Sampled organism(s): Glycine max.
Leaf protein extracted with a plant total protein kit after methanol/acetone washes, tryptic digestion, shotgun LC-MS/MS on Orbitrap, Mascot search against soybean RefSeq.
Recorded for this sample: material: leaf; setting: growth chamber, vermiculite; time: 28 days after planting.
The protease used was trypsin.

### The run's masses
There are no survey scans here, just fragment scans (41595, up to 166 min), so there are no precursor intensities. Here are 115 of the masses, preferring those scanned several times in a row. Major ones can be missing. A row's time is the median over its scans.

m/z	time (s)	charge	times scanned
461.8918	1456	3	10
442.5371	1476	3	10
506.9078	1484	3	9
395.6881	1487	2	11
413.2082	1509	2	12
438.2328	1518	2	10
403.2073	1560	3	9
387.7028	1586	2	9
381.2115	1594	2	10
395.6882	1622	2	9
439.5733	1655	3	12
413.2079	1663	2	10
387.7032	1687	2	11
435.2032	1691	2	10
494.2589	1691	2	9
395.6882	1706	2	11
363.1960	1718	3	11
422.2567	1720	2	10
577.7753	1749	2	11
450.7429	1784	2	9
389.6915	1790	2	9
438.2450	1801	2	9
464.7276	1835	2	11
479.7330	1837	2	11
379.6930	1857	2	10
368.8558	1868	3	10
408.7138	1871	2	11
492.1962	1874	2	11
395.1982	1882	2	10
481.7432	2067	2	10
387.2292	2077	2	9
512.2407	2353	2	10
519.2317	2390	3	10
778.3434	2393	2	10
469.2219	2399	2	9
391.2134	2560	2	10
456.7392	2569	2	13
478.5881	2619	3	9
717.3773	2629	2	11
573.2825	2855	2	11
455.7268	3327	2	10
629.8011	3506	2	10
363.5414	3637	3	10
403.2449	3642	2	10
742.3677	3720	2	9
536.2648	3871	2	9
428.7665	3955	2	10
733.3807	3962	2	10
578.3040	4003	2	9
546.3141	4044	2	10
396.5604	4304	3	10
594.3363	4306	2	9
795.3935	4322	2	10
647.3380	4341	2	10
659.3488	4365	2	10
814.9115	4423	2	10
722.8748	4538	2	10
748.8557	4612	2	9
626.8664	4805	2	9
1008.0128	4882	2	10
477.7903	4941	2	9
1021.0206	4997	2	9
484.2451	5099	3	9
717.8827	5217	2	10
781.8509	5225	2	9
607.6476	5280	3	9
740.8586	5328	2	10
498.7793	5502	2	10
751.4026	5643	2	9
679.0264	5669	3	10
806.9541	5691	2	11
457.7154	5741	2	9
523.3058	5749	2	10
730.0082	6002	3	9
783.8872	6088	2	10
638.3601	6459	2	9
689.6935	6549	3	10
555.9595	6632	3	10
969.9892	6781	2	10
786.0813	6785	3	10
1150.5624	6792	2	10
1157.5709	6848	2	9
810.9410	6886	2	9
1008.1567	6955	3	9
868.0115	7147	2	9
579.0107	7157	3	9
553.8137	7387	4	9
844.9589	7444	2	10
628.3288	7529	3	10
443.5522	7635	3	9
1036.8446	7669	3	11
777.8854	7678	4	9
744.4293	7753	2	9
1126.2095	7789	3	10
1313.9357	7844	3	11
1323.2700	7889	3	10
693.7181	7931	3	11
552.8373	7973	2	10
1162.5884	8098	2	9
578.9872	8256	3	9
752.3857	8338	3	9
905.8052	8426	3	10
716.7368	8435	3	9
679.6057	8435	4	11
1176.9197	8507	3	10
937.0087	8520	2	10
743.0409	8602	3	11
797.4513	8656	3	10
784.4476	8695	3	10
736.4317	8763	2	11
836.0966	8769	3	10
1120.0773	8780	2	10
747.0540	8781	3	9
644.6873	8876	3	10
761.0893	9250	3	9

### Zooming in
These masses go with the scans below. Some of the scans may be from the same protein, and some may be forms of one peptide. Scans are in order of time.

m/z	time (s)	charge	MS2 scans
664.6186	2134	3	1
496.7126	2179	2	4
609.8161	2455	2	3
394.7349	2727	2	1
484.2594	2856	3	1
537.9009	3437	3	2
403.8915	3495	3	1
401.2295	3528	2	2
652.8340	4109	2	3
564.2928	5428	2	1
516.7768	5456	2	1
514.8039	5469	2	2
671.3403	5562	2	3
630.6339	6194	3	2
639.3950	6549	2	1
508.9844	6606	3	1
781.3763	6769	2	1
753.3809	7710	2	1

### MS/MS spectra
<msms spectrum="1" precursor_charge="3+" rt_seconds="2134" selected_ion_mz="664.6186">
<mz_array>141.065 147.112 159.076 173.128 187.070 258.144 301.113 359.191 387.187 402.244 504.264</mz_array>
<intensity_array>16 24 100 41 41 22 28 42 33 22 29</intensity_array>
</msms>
First choice: DANAGDKDGASDNQEVEEK
Reliability: low, 60%
Source protein: DEK-C domain-containing protein (LOC100788998, K7KL81), if the peptide is right
Assigned peaks:
y1 147.11
y4 504.26
b2 187.07
b3 301.11
y2-H2O 258.14
y3-H2O 387.19
a2 159.08

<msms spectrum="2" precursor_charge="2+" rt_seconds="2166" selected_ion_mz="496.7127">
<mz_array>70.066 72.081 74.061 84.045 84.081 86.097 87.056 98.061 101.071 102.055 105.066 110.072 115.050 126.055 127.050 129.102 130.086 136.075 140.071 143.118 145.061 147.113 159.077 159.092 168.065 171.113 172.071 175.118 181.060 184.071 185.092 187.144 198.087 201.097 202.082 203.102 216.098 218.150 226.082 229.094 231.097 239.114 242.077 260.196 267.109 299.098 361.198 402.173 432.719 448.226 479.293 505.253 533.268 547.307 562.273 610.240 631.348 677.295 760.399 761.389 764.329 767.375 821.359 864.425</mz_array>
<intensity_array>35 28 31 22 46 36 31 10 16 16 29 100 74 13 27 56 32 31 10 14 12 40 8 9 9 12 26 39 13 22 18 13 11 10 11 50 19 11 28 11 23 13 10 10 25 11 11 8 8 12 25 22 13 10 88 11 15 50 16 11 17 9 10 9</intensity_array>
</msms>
First choice: GGGGSDGGSWR
Reliability: high, 99%
Source protein: RRM domain-containing protein (LOC100777821, A0A0R4J3E9)
Assigned peaks:
y1 175.12
y2 361.20
y3 448.23
y4 505.25
y5 562.27
y6 677.30
y7 764.33
y8 821.36
b2 115.05
b3 172.07
b4 229.09
y8-H2O^2 402.17
a2 87.06
a4 201.10
internal GGS-H2O 184.07
internal GGS 202.08
imm W 159.09

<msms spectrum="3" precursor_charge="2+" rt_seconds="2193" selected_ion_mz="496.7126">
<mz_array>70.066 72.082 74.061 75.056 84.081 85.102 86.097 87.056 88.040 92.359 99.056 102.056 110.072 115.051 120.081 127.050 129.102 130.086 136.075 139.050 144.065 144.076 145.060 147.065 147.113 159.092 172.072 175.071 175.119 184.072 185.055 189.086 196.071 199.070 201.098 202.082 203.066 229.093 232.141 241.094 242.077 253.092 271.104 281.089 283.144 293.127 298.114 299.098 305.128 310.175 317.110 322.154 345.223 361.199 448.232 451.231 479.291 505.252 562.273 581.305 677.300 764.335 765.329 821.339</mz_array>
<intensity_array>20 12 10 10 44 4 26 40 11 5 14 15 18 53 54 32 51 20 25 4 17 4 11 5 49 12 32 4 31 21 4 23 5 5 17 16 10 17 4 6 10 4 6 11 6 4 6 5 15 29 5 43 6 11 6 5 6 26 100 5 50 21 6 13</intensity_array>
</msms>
The same precursor as scan 2 and at about the same time. Recurring here: scan 2's b4, y1, y2, y3, y4, y5, y6 and y7.
First choice: GGGGSDGGSWR
Reliability: high, 99%
Source protein: RRM domain-containing protein (LOC100777821, A0A0R4J3E9)
Assigned peaks:
y1 175.12
y2 361.20
y3 448.23
y4 505.25
y5 562.27
y6 677.30
y7 764.34
b2 115.05
b3 172.07
b4 229.09
b5-H2O 298.11
a2 87.06
a3 144.08
a4 201.10
internal GGS-H2O 184.07
internal GGS 202.08
internal GGSD 317.11
imm D 88.04
imm W 159.09

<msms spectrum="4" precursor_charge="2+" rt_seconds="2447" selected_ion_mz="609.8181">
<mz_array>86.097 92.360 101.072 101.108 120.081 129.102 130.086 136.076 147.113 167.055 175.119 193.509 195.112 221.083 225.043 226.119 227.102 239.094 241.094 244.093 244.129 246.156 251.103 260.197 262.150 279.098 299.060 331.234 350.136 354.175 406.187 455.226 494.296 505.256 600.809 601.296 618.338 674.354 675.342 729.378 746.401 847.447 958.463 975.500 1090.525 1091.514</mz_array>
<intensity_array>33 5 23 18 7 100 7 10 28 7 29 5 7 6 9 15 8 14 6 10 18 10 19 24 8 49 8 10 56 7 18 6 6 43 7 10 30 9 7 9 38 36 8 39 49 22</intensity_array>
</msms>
First choice: KDQTQIVC(cam)AR
Reliability: high, 99%
Source protein: Uncharacterized protein (LOC100798036, C6TF91)
Assigned peaks:
y1 175.12
y2 246.16
y3 406.19
y4 505.26
y5 618.34
y6 746.40
y7 847.45
y8 975.50
y9 1090.53
b2 244.13
b5 601.30
y6-NH3 729.38
b2-H2O 226.12
b2-NH3 227.10
b3-H2O 354.18
b4-H2O 455.23
a1 101.11
prec-H2O^2 600.81
internal DQ 244.09
imm L/I 86.10
imm Q 101.07

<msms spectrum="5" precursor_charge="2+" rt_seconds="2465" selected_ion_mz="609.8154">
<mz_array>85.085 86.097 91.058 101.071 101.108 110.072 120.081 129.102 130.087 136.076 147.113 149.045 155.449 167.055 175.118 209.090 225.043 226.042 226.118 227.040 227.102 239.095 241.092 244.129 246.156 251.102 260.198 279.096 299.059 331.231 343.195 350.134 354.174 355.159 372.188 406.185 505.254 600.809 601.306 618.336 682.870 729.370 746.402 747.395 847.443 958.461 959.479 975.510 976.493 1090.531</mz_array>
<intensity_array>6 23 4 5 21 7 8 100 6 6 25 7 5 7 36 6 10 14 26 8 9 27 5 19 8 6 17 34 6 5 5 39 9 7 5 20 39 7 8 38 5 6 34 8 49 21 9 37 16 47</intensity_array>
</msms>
The same precursor as scan 4 and at about the same time. The peaks in common include that scan's y2, y3, y4, y5, y6, y7, y8 and y9.
First choice: KDQTQIVC(cam)AR
Reliability: high, 99%
Source protein: Uncharacterized protein (LOC100798036, C6TF91)
Assigned peaks:
y1 175.12
y2 246.16
y3 406.19
y4 505.25
y5 618.34
y6 746.40
y7 847.44
y8 975.51
y9 1090.53
b2 244.13
b3 372.19
b5 601.31
y6-NH3 729.37
y8-NH3 958.46
b2-H2O 226.12
b2-NH3 227.10
b3-H2O 354.17
b3-NH3 355.16
a1 101.11
prec-H2O^2 600.81
internal TQI 343.20
imm L/I 86.10
imm Q 101.07

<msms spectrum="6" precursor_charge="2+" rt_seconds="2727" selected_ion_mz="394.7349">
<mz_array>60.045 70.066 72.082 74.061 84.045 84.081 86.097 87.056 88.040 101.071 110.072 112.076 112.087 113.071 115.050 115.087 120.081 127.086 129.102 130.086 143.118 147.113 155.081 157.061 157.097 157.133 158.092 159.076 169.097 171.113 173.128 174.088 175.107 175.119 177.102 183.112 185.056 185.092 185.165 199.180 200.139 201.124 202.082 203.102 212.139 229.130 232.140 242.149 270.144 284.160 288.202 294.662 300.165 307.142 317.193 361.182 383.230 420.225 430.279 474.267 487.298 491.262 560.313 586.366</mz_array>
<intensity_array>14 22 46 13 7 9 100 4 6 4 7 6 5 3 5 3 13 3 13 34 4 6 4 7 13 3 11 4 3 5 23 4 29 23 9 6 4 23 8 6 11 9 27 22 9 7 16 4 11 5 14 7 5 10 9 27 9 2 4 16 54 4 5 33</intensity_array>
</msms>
First choice: TTVGLAAR
Reliability: high, 99%
Source protein: Enoyl reductase (ER) domain-containing protein (LOC100777558, A0A0R4J4D2)
Assigned peaks:
y1 175.12
y3 317.19
y4 430.28
y5 487.30
y6 586.37
b2 203.10
y1-NH3 158.09
y2-NH3 229.13
y3-NH3 300.17
b2-H2O 185.09
b3-H2O 284.16
a1 74.06
a2 175.11
internal VG-CO 129.10
internal GL-CO 143.12
internal VG 157.10
internal GL 171.11
internal TV-CO 173.13
internal TV-H2O 183.11
internal TV 201.12
internal GLA 242.15
imm V 72.08
imm L/I 86.10
imm R-NH3 112.09

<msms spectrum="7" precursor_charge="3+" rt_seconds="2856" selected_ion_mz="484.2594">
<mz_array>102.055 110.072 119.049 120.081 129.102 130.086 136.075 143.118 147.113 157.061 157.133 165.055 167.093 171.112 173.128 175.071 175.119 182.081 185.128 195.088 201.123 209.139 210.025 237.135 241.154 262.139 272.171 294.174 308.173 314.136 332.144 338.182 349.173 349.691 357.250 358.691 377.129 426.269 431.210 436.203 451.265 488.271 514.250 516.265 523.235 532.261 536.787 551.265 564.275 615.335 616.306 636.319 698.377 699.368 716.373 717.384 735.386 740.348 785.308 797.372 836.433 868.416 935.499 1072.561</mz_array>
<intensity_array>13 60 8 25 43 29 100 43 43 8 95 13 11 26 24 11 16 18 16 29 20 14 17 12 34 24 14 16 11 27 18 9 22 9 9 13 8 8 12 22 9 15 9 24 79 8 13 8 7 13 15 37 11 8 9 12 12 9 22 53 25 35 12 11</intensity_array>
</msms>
First choice: ALGHHVTVISSSDK
Reliability: high, 99%
Source protein: Enoyl reductase (ER) domain-containing protein (LOC100777558, A0A0R4J4D2)
Assigned peaks:
y1 147.11
y2 262.14
y3 349.17
y4 436.20
y5 523.24
y6 636.32
y7 735.39
y8 836.43
y9 935.50
y10 1072.56
y10^2 536.79
b2 185.13
b5 516.27
b6 615.34
b6^2 308.17
b7^2 358.69
y1-H2O 129.10
y1-NH3 130.09
y3-NH3 332.14
b7-H2O 698.38
b7-H2O^2 349.69
a2 157.13
a5 488.27
internal LG-CO 143.12
internal SS-H2O 157.06
internal GH-CO 167.09
internal LG 171.11
internal VT-CO 173.13
internal SS 175.07
internal GH 195.09
internal VT 201.12
internal HV-CO 209.14
internal HV 237.14
internal HVT 338.18
internal SSSD 377.13
imm H 110.07

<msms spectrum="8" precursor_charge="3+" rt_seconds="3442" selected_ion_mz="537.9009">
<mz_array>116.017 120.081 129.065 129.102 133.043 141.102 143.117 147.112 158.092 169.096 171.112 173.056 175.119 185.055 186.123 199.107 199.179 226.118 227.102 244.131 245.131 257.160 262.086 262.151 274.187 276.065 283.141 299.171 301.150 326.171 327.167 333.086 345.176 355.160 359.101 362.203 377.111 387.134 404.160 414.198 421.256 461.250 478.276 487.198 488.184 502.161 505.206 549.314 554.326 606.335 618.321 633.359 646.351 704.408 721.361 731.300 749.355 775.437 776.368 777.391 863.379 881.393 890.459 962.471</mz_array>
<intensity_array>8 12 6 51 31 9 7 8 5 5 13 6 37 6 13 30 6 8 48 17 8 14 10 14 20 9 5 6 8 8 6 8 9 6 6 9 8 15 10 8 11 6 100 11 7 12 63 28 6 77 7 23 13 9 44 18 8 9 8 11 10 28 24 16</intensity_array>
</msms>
First choice: KDTC(cam)PEC(cam)DGAGFVR
Reliability: high, 99%
Source protein: Uncharacterized protein (LOC100798036, C6TF91)
Assigned peaks:
y1 175.12
y2 274.19
y3 421.26
y4 478.28
y5 549.31
y6 606.34
y7 721.36
y8 881.39
b2 244.13
b3 345.18
b4 505.21
b6 731.30
y1-NH3 158.09
y2-NH3 257.16
y4-NH3 461.25
y8-H2O 863.38
b2-H2O 226.12
b2-NH3 227.10
b3-H2O 327.17
b4-H2O 487.20
b4-NH3 488.18
internal GA 129.07
internal DG 173.06
internal TC(cam) 262.09
internal C(cam)D 276.07
internal C(cam)DG 333.09
internal DTC(cam)-H2O 359.10
internal DTC(cam) 377.11
internal C(cam)PE 387.13
internal PEC(cam)D 502.16
imm F 120.08
imm C(cam) 133.04
Probably mixed in: GKDAAPFLEK [z=2] - y1 147.11, b2 186.12, b3 301.15, y5 633.36, y7 775.44, y8 890.46

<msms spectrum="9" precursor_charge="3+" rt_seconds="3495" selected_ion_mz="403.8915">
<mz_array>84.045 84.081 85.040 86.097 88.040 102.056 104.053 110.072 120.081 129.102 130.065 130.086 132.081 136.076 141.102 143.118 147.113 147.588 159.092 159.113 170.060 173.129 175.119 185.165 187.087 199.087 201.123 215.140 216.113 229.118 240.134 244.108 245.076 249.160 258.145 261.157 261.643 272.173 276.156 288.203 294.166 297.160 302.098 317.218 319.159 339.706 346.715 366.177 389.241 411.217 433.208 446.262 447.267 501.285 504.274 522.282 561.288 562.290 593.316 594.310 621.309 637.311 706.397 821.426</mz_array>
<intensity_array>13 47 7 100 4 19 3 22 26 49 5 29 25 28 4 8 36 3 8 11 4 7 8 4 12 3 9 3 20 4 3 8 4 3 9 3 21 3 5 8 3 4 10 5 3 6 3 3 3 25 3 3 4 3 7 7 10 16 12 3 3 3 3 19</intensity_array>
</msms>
First choice: HRIDAIDLEK
Reliability: high, 99%
Source protein: Bet v I/Major latex protein domain-containing protein (LOC100814569, I1MGK2)
Assigned peaks:
y1 147.11
y2 276.16
y3 389.24
y4 504.27
b2 294.17
b2^2 147.59
b4 522.28
b4^2 261.64
b5 593.32
b5^2 297.16
b6 706.40
b7 821.43
b7^2 411.22
y1-H2O 129.10
y1-NH3 130.09
y2-H2O 258.15
internal ID-CO 201.12
internal ID 229.12
imm E-H2O 84.05
imm K-NH3 84.08
imm L/I 86.10
imm D 88.04
imm E 102.06
imm H 110.07

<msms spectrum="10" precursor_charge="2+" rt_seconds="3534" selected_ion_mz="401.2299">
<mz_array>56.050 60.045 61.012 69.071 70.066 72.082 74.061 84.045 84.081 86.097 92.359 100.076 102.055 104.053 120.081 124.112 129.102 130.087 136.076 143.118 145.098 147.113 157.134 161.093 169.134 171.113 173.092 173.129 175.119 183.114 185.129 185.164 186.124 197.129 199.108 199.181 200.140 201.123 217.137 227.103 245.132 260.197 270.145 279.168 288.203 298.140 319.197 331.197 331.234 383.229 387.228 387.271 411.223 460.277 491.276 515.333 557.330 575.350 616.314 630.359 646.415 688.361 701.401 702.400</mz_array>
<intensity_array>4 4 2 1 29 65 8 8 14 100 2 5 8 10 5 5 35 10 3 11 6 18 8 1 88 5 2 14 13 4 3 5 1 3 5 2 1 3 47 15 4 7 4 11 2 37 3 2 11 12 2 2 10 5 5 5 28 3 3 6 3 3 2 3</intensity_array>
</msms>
First choice: LMPEAIK
Reliability: high, 98%
Source protein: Bet v I/Major latex protein domain-containing protein (LOC100814569, I1MGK2)
Assigned peaks:
y1 147.11
y2 260.20
y3 331.23
y4 460.28
y5 557.33
y5^2 279.17
b2 245.13
y1-H2O 129.10
y1-NH3 130.09
a2 217.14
internal PEA 298.14
internal PEAI 411.22
imm P 70.07
imm E-H2O 84.05
imm K-NH3 84.08
imm L/I 86.10
imm E 102.06
imm M 104.05

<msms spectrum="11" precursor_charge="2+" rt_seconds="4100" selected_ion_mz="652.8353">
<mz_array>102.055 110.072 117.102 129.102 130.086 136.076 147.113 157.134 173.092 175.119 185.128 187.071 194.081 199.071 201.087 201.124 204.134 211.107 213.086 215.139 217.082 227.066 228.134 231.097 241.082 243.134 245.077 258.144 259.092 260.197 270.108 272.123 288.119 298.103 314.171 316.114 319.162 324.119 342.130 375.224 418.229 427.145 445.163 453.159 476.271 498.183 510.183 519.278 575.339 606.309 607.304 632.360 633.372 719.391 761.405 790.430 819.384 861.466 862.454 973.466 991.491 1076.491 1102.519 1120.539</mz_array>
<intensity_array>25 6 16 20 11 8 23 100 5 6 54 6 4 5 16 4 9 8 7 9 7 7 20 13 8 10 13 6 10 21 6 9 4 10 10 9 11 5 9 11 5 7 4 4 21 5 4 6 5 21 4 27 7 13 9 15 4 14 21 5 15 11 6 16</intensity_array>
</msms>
First choice: ALEETEGVTDLK
Reliability: high, 99%
Source protein: Uncharacterized protein (C6T1N2)
Assigned peaks:
y1 147.11
y2 260.20
y3 375.22
y4 476.27
y5 575.34
y6 632.36
y7 761.41
y8 862.45
y9 991.49
y10 1120.54
b2 185.13
b3 314.17
y1-H2O 129.10
y1-NH3 130.09
y10-H2O 1102.52
a2 157.13
internal EG 187.07
internal TD-H2O 199.07
internal VT 201.12
internal ET-H2O 213.09
internal LE-CO 215.14
internal TD 217.08
internal ET 231.10
internal EE-H2O 241.08
internal LE 243.13
internal GVT 258.14
internal EE 259.09
internal TEG-H2O 270.11
internal TEG 288.12
imm E 102.06
Probably mixed in: EDAEAAISTVDGK [z=2] - y2 204.13, b2 245.08, b3 316.11, y3 319.16, y4 418.23, y5 519.28, y6 606.31, y7 719.39, y8 790.43, y9 861.47

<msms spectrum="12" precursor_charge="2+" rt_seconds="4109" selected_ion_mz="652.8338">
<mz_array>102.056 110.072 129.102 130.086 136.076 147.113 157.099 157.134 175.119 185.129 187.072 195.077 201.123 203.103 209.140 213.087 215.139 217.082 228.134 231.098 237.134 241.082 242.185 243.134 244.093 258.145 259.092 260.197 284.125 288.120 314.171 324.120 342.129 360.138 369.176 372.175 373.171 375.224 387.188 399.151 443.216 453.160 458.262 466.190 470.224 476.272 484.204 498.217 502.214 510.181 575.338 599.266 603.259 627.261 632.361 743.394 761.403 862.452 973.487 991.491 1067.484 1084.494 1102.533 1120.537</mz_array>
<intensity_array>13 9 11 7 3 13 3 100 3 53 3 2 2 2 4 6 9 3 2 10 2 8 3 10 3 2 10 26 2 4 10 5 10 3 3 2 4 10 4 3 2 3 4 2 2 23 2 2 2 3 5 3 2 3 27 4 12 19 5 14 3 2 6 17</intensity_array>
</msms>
Same precursor as scan 11 and at about the same time. Shared peaks include scan 11's y3, y4, y5, y6, y7, y8, y9 and y10.
First choice: ALEETEGVTDLK
Reliability: high, 99%
Source protein: Uncharacterized protein (C6T1N2)
Assigned peaks:
y1 147.11
y2 260.20
y3 375.22
y4 476.27
y5 575.34
y6 632.36
y7 761.40
y8 862.45
y9 991.49
y10 1120.54
b2 185.13
b3 314.17
b4 443.22
y1-H2O 129.10
y1-NH3 130.09
y2-H2O 242.19
y4-H2O 458.26
y7-H2O 743.39
y9-H2O 973.49
y10-H2O 1102.53
a2 157.13
internal GV 157.10
internal EG 187.07
internal VT 201.12
internal ET-CO 203.10
internal ET-H2O 213.09
internal LE-CO 215.14
internal TD 217.08
internal ET 231.10
internal EE-H2O 241.08
internal LE 243.13
internal GVT 258.15
internal EE 259.09
internal TEG 288.12
internal EET-H2O 342.13
internal EET 360.14
internal LEE 372.18
internal GVTD 373.17
internal TEGV 387.19
imm E 102.06

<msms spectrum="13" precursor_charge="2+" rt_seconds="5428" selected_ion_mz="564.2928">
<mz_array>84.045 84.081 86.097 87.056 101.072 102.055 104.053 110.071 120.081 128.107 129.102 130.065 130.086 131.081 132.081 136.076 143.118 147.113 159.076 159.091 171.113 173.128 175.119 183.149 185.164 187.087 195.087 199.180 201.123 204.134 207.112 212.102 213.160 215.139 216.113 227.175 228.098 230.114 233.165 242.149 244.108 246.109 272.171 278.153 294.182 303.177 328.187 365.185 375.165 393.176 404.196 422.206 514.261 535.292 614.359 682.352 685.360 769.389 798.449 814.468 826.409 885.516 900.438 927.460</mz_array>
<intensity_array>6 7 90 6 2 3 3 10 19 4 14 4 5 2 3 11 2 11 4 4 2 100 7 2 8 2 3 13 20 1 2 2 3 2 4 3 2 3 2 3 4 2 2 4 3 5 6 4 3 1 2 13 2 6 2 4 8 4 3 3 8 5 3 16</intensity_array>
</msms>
First choice: SITGSFIGSMK
Reliability: high, 99%
Source protein: Enoyl reductase (ER) domain-containing protein (LOC100777558, A0A0R4J4D2)
Assigned peaks:
y1 147.11
y2 278.15
y3 365.19
y4 422.21
y5 535.29
y6 682.35
y7 769.39
y8 826.41
y9 927.46
b2 201.12
y1-H2O 129.10
y1-NH3 130.09
y4-H2O 404.20
a2 173.13
internal TG-CO 131.08
internal IG-CO 143.12
internal TG 159.08
internal IG 171.11
internal IT 215.14
internal TGS-H2O 228.10
internal TGS 246.11
internal TGSF 393.18
imm K-NH3 84.08
imm L/I 86.10
imm M 104.05
imm F 120.08

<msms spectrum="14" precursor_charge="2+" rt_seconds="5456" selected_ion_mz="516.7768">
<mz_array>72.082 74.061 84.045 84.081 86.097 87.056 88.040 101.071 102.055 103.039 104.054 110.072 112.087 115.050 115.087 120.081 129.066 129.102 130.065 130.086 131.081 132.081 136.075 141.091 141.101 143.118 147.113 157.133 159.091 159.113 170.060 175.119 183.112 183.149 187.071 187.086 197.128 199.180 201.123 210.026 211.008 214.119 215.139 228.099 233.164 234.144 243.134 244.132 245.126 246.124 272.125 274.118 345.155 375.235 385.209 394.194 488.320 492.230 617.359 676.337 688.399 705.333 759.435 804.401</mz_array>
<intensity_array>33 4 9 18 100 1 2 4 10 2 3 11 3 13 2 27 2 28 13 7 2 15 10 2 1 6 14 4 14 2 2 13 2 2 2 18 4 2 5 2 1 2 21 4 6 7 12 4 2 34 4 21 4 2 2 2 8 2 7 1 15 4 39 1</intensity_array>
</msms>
First choice: SWAAEIISR
Reliability: high, 99%
Source protein: 5'-deoxynucleotidase (LOC100784513, I1JEQ4)
Assigned peaks:
y1 175.12
y3 375.24
y4 488.32
y5 617.36
y6 688.40
y7 759.44
b2 274.12
b3 345.16
y2-NH3 245.13
a2 246.12
internal IS-H2O 183.11
internal IS 201.12
internal EI-CO 215.14
internal EI 243.13
internal AAE 272.13
internal AAEI 385.21
imm E-H2O 84.05
imm L/I 86.10
imm E 102.06
imm R-NH3 112.09
imm W 159.09

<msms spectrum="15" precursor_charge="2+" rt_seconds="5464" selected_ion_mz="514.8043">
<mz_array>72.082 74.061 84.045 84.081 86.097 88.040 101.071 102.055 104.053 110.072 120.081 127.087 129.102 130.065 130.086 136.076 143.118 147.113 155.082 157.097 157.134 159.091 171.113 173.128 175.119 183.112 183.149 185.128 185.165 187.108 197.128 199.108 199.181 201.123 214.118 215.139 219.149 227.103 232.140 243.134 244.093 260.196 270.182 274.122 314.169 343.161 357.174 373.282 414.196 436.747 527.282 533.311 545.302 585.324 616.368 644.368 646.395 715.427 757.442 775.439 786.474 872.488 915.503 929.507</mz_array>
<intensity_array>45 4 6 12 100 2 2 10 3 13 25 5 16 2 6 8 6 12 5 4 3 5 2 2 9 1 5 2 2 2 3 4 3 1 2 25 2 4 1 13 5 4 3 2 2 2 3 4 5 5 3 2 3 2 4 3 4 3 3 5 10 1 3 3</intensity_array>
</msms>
First choice: LEAVNELLK
Reliability: high, 99%
Source protein: AMP-activated protein kinase glycogen-binding domain-containing protein (LOC100795997, I1MZE0)
Assigned peaks:
y1 147.11
y2 260.20
y3 373.28
y5 616.37
y6 715.43
y7 786.47
y8 915.50
b2 243.13
b3 314.17
b5 527.28
y1-H2O 129.10
y1-NH3 130.09
a2 215.14
internal AV-CO 143.12
internal AV 171.11
internal VN 214.12
internal NE 244.09
internal VNE 343.16
internal NEL 357.17
internal EAVN 414.20
imm V 72.08
imm E-H2O 84.05
imm K-NH3 84.08
imm L/I 86.10
imm E 102.06

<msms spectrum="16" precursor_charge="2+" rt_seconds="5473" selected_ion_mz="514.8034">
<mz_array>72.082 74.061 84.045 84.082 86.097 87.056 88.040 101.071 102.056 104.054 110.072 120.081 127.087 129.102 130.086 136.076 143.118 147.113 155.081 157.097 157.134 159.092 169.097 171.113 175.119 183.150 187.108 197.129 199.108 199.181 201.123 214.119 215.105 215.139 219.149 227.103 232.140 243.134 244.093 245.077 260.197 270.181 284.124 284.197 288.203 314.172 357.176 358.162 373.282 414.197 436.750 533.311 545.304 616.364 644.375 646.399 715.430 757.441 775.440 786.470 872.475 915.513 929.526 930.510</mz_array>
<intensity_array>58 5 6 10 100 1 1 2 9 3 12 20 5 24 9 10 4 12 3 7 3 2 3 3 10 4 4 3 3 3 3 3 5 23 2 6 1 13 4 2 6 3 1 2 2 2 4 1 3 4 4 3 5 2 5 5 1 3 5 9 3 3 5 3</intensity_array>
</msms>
The same precursor as scan 15 and at about the same time. The peaks in common include that scan's b3, y1, y2, y3, y5, y6, y7 and y8.
First choice: LEAVNELLK
Reliability: high, 99%
Source protein: AMP-activated protein kinase glycogen-binding domain-containing protein (LOC100795997, I1MZE0)
Assigned peaks:
y1 147.11
y2 260.20
y3 373.28
y5 616.36
y6 715.43
y7 786.47
y8 915.51
b2 243.13
b3 314.17
y1-H2O 129.10
y1-NH3 130.09
a2 215.14
internal AV-CO 143.12
internal AV 171.11
internal VN 214.12
internal NE 244.09
internal NEL 357.18
internal EAVN 414.20
imm V 72.08
imm E-H2O 84.05
imm K-NH3 84.08
imm L/I 86.10
imm N 87.06
imm E 102.06

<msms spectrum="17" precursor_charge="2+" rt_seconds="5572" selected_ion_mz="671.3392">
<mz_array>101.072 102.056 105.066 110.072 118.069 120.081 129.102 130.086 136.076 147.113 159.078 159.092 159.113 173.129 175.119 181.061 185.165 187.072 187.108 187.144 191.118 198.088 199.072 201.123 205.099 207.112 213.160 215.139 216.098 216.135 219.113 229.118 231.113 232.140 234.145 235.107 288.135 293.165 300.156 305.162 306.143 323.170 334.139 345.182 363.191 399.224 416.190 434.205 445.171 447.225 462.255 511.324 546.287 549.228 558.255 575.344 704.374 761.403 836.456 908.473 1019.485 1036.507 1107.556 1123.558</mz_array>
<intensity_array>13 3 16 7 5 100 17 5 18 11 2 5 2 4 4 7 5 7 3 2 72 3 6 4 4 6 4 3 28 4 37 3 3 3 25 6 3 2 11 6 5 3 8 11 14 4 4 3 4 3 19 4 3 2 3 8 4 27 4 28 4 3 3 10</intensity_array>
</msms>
First choice: AFSQFGEIVESK
Reliability: high, 99%
Source protein: RRM domain-containing protein (LOC100777821, A0A0R4J3E9)
Assigned peaks:
y1 147.11
y2 234.15
y3 363.19
y4 462.26
y5 575.34
y6 704.37
y7 761.40
y8 908.47
y10 1123.56
b2 219.11
b3 306.14
b4 434.21
y1-H2O 129.10
y1-NH3 130.09
y2-H2O 216.14
y3-H2O 345.18
b3-H2O 288.14
b4-H2O 416.19
a2 191.12
internal GE-CO 159.08
internal IV-CO 185.17
internal GE 187.07
internal SQ-H2O 198.09
internal VE-CO 201.12
internal FG 205.10
internal FS-CO 207.11
internal IV 213.16
internal SQ 216.10
internal VE 229.12
internal FS 235.11
internal GEI 300.16
internal FGE 334.14
internal GEIV 399.22
internal FGEI 447.23
imm Q 101.07
imm E 102.06
imm F 120.08

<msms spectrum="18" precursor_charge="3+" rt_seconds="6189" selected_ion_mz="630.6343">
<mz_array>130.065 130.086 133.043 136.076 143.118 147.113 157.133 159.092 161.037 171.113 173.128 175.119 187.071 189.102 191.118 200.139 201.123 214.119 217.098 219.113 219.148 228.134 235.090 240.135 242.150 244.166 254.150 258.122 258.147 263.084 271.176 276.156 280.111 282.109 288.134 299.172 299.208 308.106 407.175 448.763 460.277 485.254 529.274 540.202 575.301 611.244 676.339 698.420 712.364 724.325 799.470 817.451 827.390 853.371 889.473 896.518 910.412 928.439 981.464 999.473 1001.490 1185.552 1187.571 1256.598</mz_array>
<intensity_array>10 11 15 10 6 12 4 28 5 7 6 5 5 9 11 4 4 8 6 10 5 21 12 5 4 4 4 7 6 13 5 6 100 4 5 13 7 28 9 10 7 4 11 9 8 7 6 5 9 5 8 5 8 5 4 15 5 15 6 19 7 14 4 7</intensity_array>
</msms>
First choice: C(cam)FVGGLAWATDDHALEK
Reliability: fairly high, 85%
Not ruled out: C(cam)FVGGLAWATDHDALEK (very low, 5%)
Assigned peaks for the first candidate:
y1 147.11
y2 276.16
y4 460.28
y5^2 299.17
y6 712.36
y7 827.39
y8 928.44
y9 999.47
y10 1185.55
y11 1256.60
b2 308.11
b3 407.18
y1-NH3 130.09
y2-H2O 258.15
y9-H2O 981.46
y12-H2O^2 676.34
a1 133.04
a2 280.11
internal GL-CO 143.12
internal GL 171.11
internal VGG 214.12
internal GGL 228.13
internal GLA 242.15
internal AW 258.12
imm W 159.09

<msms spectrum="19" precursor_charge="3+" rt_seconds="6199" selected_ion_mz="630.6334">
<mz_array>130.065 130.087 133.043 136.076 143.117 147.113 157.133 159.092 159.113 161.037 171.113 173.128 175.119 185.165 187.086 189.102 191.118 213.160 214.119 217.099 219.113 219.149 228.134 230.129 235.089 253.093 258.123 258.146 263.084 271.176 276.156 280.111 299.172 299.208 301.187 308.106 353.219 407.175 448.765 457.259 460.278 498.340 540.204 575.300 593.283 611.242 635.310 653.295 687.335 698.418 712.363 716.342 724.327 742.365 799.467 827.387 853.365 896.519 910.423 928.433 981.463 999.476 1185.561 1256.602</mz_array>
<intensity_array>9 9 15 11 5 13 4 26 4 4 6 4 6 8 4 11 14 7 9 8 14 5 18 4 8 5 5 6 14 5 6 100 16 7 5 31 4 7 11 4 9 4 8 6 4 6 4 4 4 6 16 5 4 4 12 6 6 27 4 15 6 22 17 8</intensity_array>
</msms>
The same precursor as scan 18 and at about the same time. Recurring here: that scan's y4, y5^2, y6, y7, y8, y9, y10 and y11.
First choice: C(cam)FVGGLAWATDDHALEK
Reliability: medium, 80%
Not ruled out: C(cam)FVGGLAWATDHDALEK (very low, 5%)
Assigned peaks for the first candidate:
y1 147.11
y2 276.16
y4 460.28
y5^2 299.17
y6 712.36
y7 827.39
y8 928.43
y9 999.48
y10 1185.56
y10^2 593.28
y11 1256.60
y14^2 742.37
b2 308.11
b3 407.18
y1-NH3 130.09
y2-H2O 258.15
y8-H2O 910.42
y9-H2O 981.46
b7-H2O 687.34
a1 133.04
a2 280.11
internal GL-CO 143.12
internal GL 171.11
internal VGG 214.12
internal GGL 228.13
internal AW-CO 230.13
internal DH 253.09
internal AW 258.12
imm W 159.09

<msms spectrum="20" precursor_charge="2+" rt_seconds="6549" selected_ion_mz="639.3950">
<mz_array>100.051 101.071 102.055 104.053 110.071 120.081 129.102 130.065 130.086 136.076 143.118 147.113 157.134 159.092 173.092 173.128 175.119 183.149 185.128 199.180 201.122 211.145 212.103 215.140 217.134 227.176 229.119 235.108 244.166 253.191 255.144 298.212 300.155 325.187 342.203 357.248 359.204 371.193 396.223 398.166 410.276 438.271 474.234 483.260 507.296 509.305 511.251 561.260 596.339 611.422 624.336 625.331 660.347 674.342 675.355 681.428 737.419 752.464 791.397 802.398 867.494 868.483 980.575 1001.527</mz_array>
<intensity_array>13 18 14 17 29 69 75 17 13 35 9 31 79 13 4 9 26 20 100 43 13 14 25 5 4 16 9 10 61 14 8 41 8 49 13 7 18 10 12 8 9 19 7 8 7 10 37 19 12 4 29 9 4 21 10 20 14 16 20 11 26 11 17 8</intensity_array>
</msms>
First choice: ALILDAPNLIPK
Reliability: high, 99%
Source protein: Bet v I/Major latex protein domain-containing protein (LOC100814569, I1MGK2)
Assigned peaks:
y1 147.11
y2 244.17
y3 357.25
y6 681.43
y7 752.46
y8 867.49
y9 980.58
b2 185.13
b3 298.21
y1-H2O 129.10
y1-NH3 130.09
a2 157.13
internal LDA 300.16
internal PNL 325.19
internal ILD 342.20
internal APNL 396.22
internal DAPN 398.17
internal PNLI 438.27
Probably mixed in: KTTESLMPLLQLSDSPR [z=3] - y1 175.12, y3 359.20, y4 474.23, y5 561.26, y6 674.34, b7 791.40, b9 1001.53

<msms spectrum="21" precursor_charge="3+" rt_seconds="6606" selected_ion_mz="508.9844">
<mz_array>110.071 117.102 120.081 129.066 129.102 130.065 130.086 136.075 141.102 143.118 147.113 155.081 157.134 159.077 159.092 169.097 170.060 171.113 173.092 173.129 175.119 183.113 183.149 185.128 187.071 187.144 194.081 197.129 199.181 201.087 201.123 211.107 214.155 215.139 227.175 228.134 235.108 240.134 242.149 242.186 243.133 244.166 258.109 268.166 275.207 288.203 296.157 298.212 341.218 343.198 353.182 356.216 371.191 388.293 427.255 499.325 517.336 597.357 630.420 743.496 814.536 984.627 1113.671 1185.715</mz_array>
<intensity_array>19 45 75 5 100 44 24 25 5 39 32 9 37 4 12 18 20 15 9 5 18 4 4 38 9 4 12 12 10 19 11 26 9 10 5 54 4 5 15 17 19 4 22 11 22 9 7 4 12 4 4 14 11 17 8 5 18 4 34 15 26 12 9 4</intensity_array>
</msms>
First choice: VQLAEGLAILELKK
Reliability: high, 99%
Source protein: Uncharacterized protein (C6T1N2)
Assigned peaks:
y1 147.11
y2 275.21
y3 388.29
y4 517.34
y5 630.42
y6 743.50
y7 814.54
y9 984.63
y10 1113.67
b2 228.13
b3 341.22
y1-H2O 129.10
y1-NH3 130.09
y4-H2O 499.33
b2-NH3 211.11
internal GLA 242.15
internal AEG 258.11
internal LAI 298.21
internal ILE 356.22
internal LAEG 371.19
internal AILE 427.26

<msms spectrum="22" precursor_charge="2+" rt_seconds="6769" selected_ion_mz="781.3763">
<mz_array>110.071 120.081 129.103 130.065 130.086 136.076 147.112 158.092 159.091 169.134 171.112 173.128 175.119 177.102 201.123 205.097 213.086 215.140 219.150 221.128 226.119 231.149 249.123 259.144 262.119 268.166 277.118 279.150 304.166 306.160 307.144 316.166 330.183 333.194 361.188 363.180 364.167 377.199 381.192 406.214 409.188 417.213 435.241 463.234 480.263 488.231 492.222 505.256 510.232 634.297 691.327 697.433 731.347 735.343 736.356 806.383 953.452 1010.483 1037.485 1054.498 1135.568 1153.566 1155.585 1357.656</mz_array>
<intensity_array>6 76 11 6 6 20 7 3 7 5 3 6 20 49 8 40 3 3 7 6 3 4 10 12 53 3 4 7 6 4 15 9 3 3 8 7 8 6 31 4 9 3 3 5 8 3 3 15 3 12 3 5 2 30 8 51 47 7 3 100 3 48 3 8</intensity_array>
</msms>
First choice: GFGFVTFATEQAMR
Reliability: high, 99%
Source protein: RRM domain-containing protein (LOC100777821, A0A0R4J3E9)
Assigned peaks:
y1 175.12
y2 306.16
y3 377.20
y4 505.26
y5 634.30
y6 735.34
y7 806.38
y8 953.45
y9 1054.50
y10 1153.57
y12 1357.66
b2 205.10
b3 262.12
b4 409.19
y1-NH3 158.09
y4-NH3 488.23
a2 177.10
a4 381.19
internal VT-CO 173.13
internal VT 201.12
internal TF-CO 221.13
internal TF 249.12
internal GFV 304.17
imm F 120.08

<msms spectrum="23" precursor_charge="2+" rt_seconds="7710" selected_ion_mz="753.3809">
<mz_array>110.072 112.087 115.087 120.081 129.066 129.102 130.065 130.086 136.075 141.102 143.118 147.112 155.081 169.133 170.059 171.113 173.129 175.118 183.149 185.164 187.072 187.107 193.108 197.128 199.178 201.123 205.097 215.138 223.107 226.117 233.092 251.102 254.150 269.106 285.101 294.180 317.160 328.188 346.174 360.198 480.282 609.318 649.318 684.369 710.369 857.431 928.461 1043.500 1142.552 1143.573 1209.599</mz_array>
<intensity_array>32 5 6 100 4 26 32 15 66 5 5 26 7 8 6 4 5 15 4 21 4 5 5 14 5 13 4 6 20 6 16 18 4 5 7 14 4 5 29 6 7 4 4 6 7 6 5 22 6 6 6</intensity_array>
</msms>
First choice: YSLVDAFTESVFK
Reliability: high, 99%
Source protein: Isomerase (C6T8Y1)
Assigned peaks:
y1 147.11
y2 294.18
y4 480.28
y5 609.32
y6 710.37
y7 857.43
y8 928.46
y9 1043.50
y10 1142.55
b2 251.10
b6 649.32
y1-H2O 129.10
y1-NH3 130.09
b2-H2O 233.09
b3-H2O 346.17
a2 223.11
internal SL-CO 173.13
internal DA 187.07
internal SV 187.11
internal SL 201.12
internal LVD 328.19
imm F 120.08
imm Y 136.08

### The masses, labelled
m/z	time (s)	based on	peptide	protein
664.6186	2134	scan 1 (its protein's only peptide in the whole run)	DANAGDKDGASDNQEVEEK (uncertain)	DEK-C domain-containing protein (K7KL81), if the peptide is right (rests on one peptide)
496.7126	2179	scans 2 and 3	GGGGSDGGSWR	RRM domain-containing protein (A0A0R4J3E9)
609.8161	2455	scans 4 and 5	KDQTQIVC(cam)AR	Uncharacterized protein (C6TF91)
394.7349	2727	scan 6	TTVGLAAR	Enoyl reductase (ER) domain-containing protein (A0A0R4J4D2)
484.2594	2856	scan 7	ALGHHVTVISSSDK	Enoyl reductase (ER) domain-containing protein (A0A0R4J4D2)
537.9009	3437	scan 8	KDTC(cam)PEC(cam)DGAGFVR	Uncharacterized protein (C6TF91)
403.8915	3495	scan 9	HRIDAIDLEK	Bet v I/Major latex protein domain-containing protein (I1MGK2)
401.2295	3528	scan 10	LMPEAIK	Bet v I/Major latex protein domain-containing protein (I1MGK2)
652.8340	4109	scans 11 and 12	ALEETEGVTDLK	Uncharacterized protein (C6T1N2)
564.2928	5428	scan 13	SITGSFIGSMK	Enoyl reductase (ER) domain-containing protein (A0A0R4J4D2)
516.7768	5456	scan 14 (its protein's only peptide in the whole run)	SWAAEIISR	5'-deoxynucleotidase (I1JEQ4) (rests on one peptide)
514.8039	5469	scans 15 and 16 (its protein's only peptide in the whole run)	LEAVNELLK	AMP-activated protein kinase glycogen-binding domain-containing protein (I1MZE0) (rests on one peptide)
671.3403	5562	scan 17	AFSQFGEIVESK	RRM domain-containing protein (A0A0R4J3E9)
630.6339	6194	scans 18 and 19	C(cam)FVGGLAWATDDHALEK	-
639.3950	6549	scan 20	ALILDAPNLIPK	Bet v I/Major latex protein domain-containing protein (I1MGK2)
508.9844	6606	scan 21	VQLAEGLAILELKK	Uncharacterized protein (C6T1N2)
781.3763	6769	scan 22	GFGFVTFATEQAMR	RRM domain-containing protein (A0A0R4J3E9)
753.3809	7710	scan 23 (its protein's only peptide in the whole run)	YSLVDAFTESVFK	Isomerase (C6T8Y1) (rests on one peptide)

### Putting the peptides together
- Scans 2, 3, 17 and 22: 3 peptides of RRM domain-containing protein (LOC100777821, A0A0R4J3E9). These scans cover residues 27-38, 50-63 and 171-181 of its 182 residues.
- Scans 4, 5 and 8: 2 peptides of Uncharacterized protein (LOC100798036, C6TF91). These scans cover residues 93-106 and 119-128 of its 140 residues.
- Scans 6, 7 and 13: 3 peptides of Enoyl reductase (ER) domain-containing protein (LOC100777558, A0A0R4J4D2). These scans cover residues 9-16, 202-215 and 294-304 of its 358 residues.
- Scans 9, 10 and 20: 3 peptides of Bet v I/Major latex protein domain-containing protein (LOC100814569, I1MGK2). These scans cover residues 22-40 and 70-79 of its 319 residues.
- Scans 11, 12 and 21: 2 peptides of Uncharacterized protein (C6T1N2). These scans cover residues 121-146 of its 198 residues.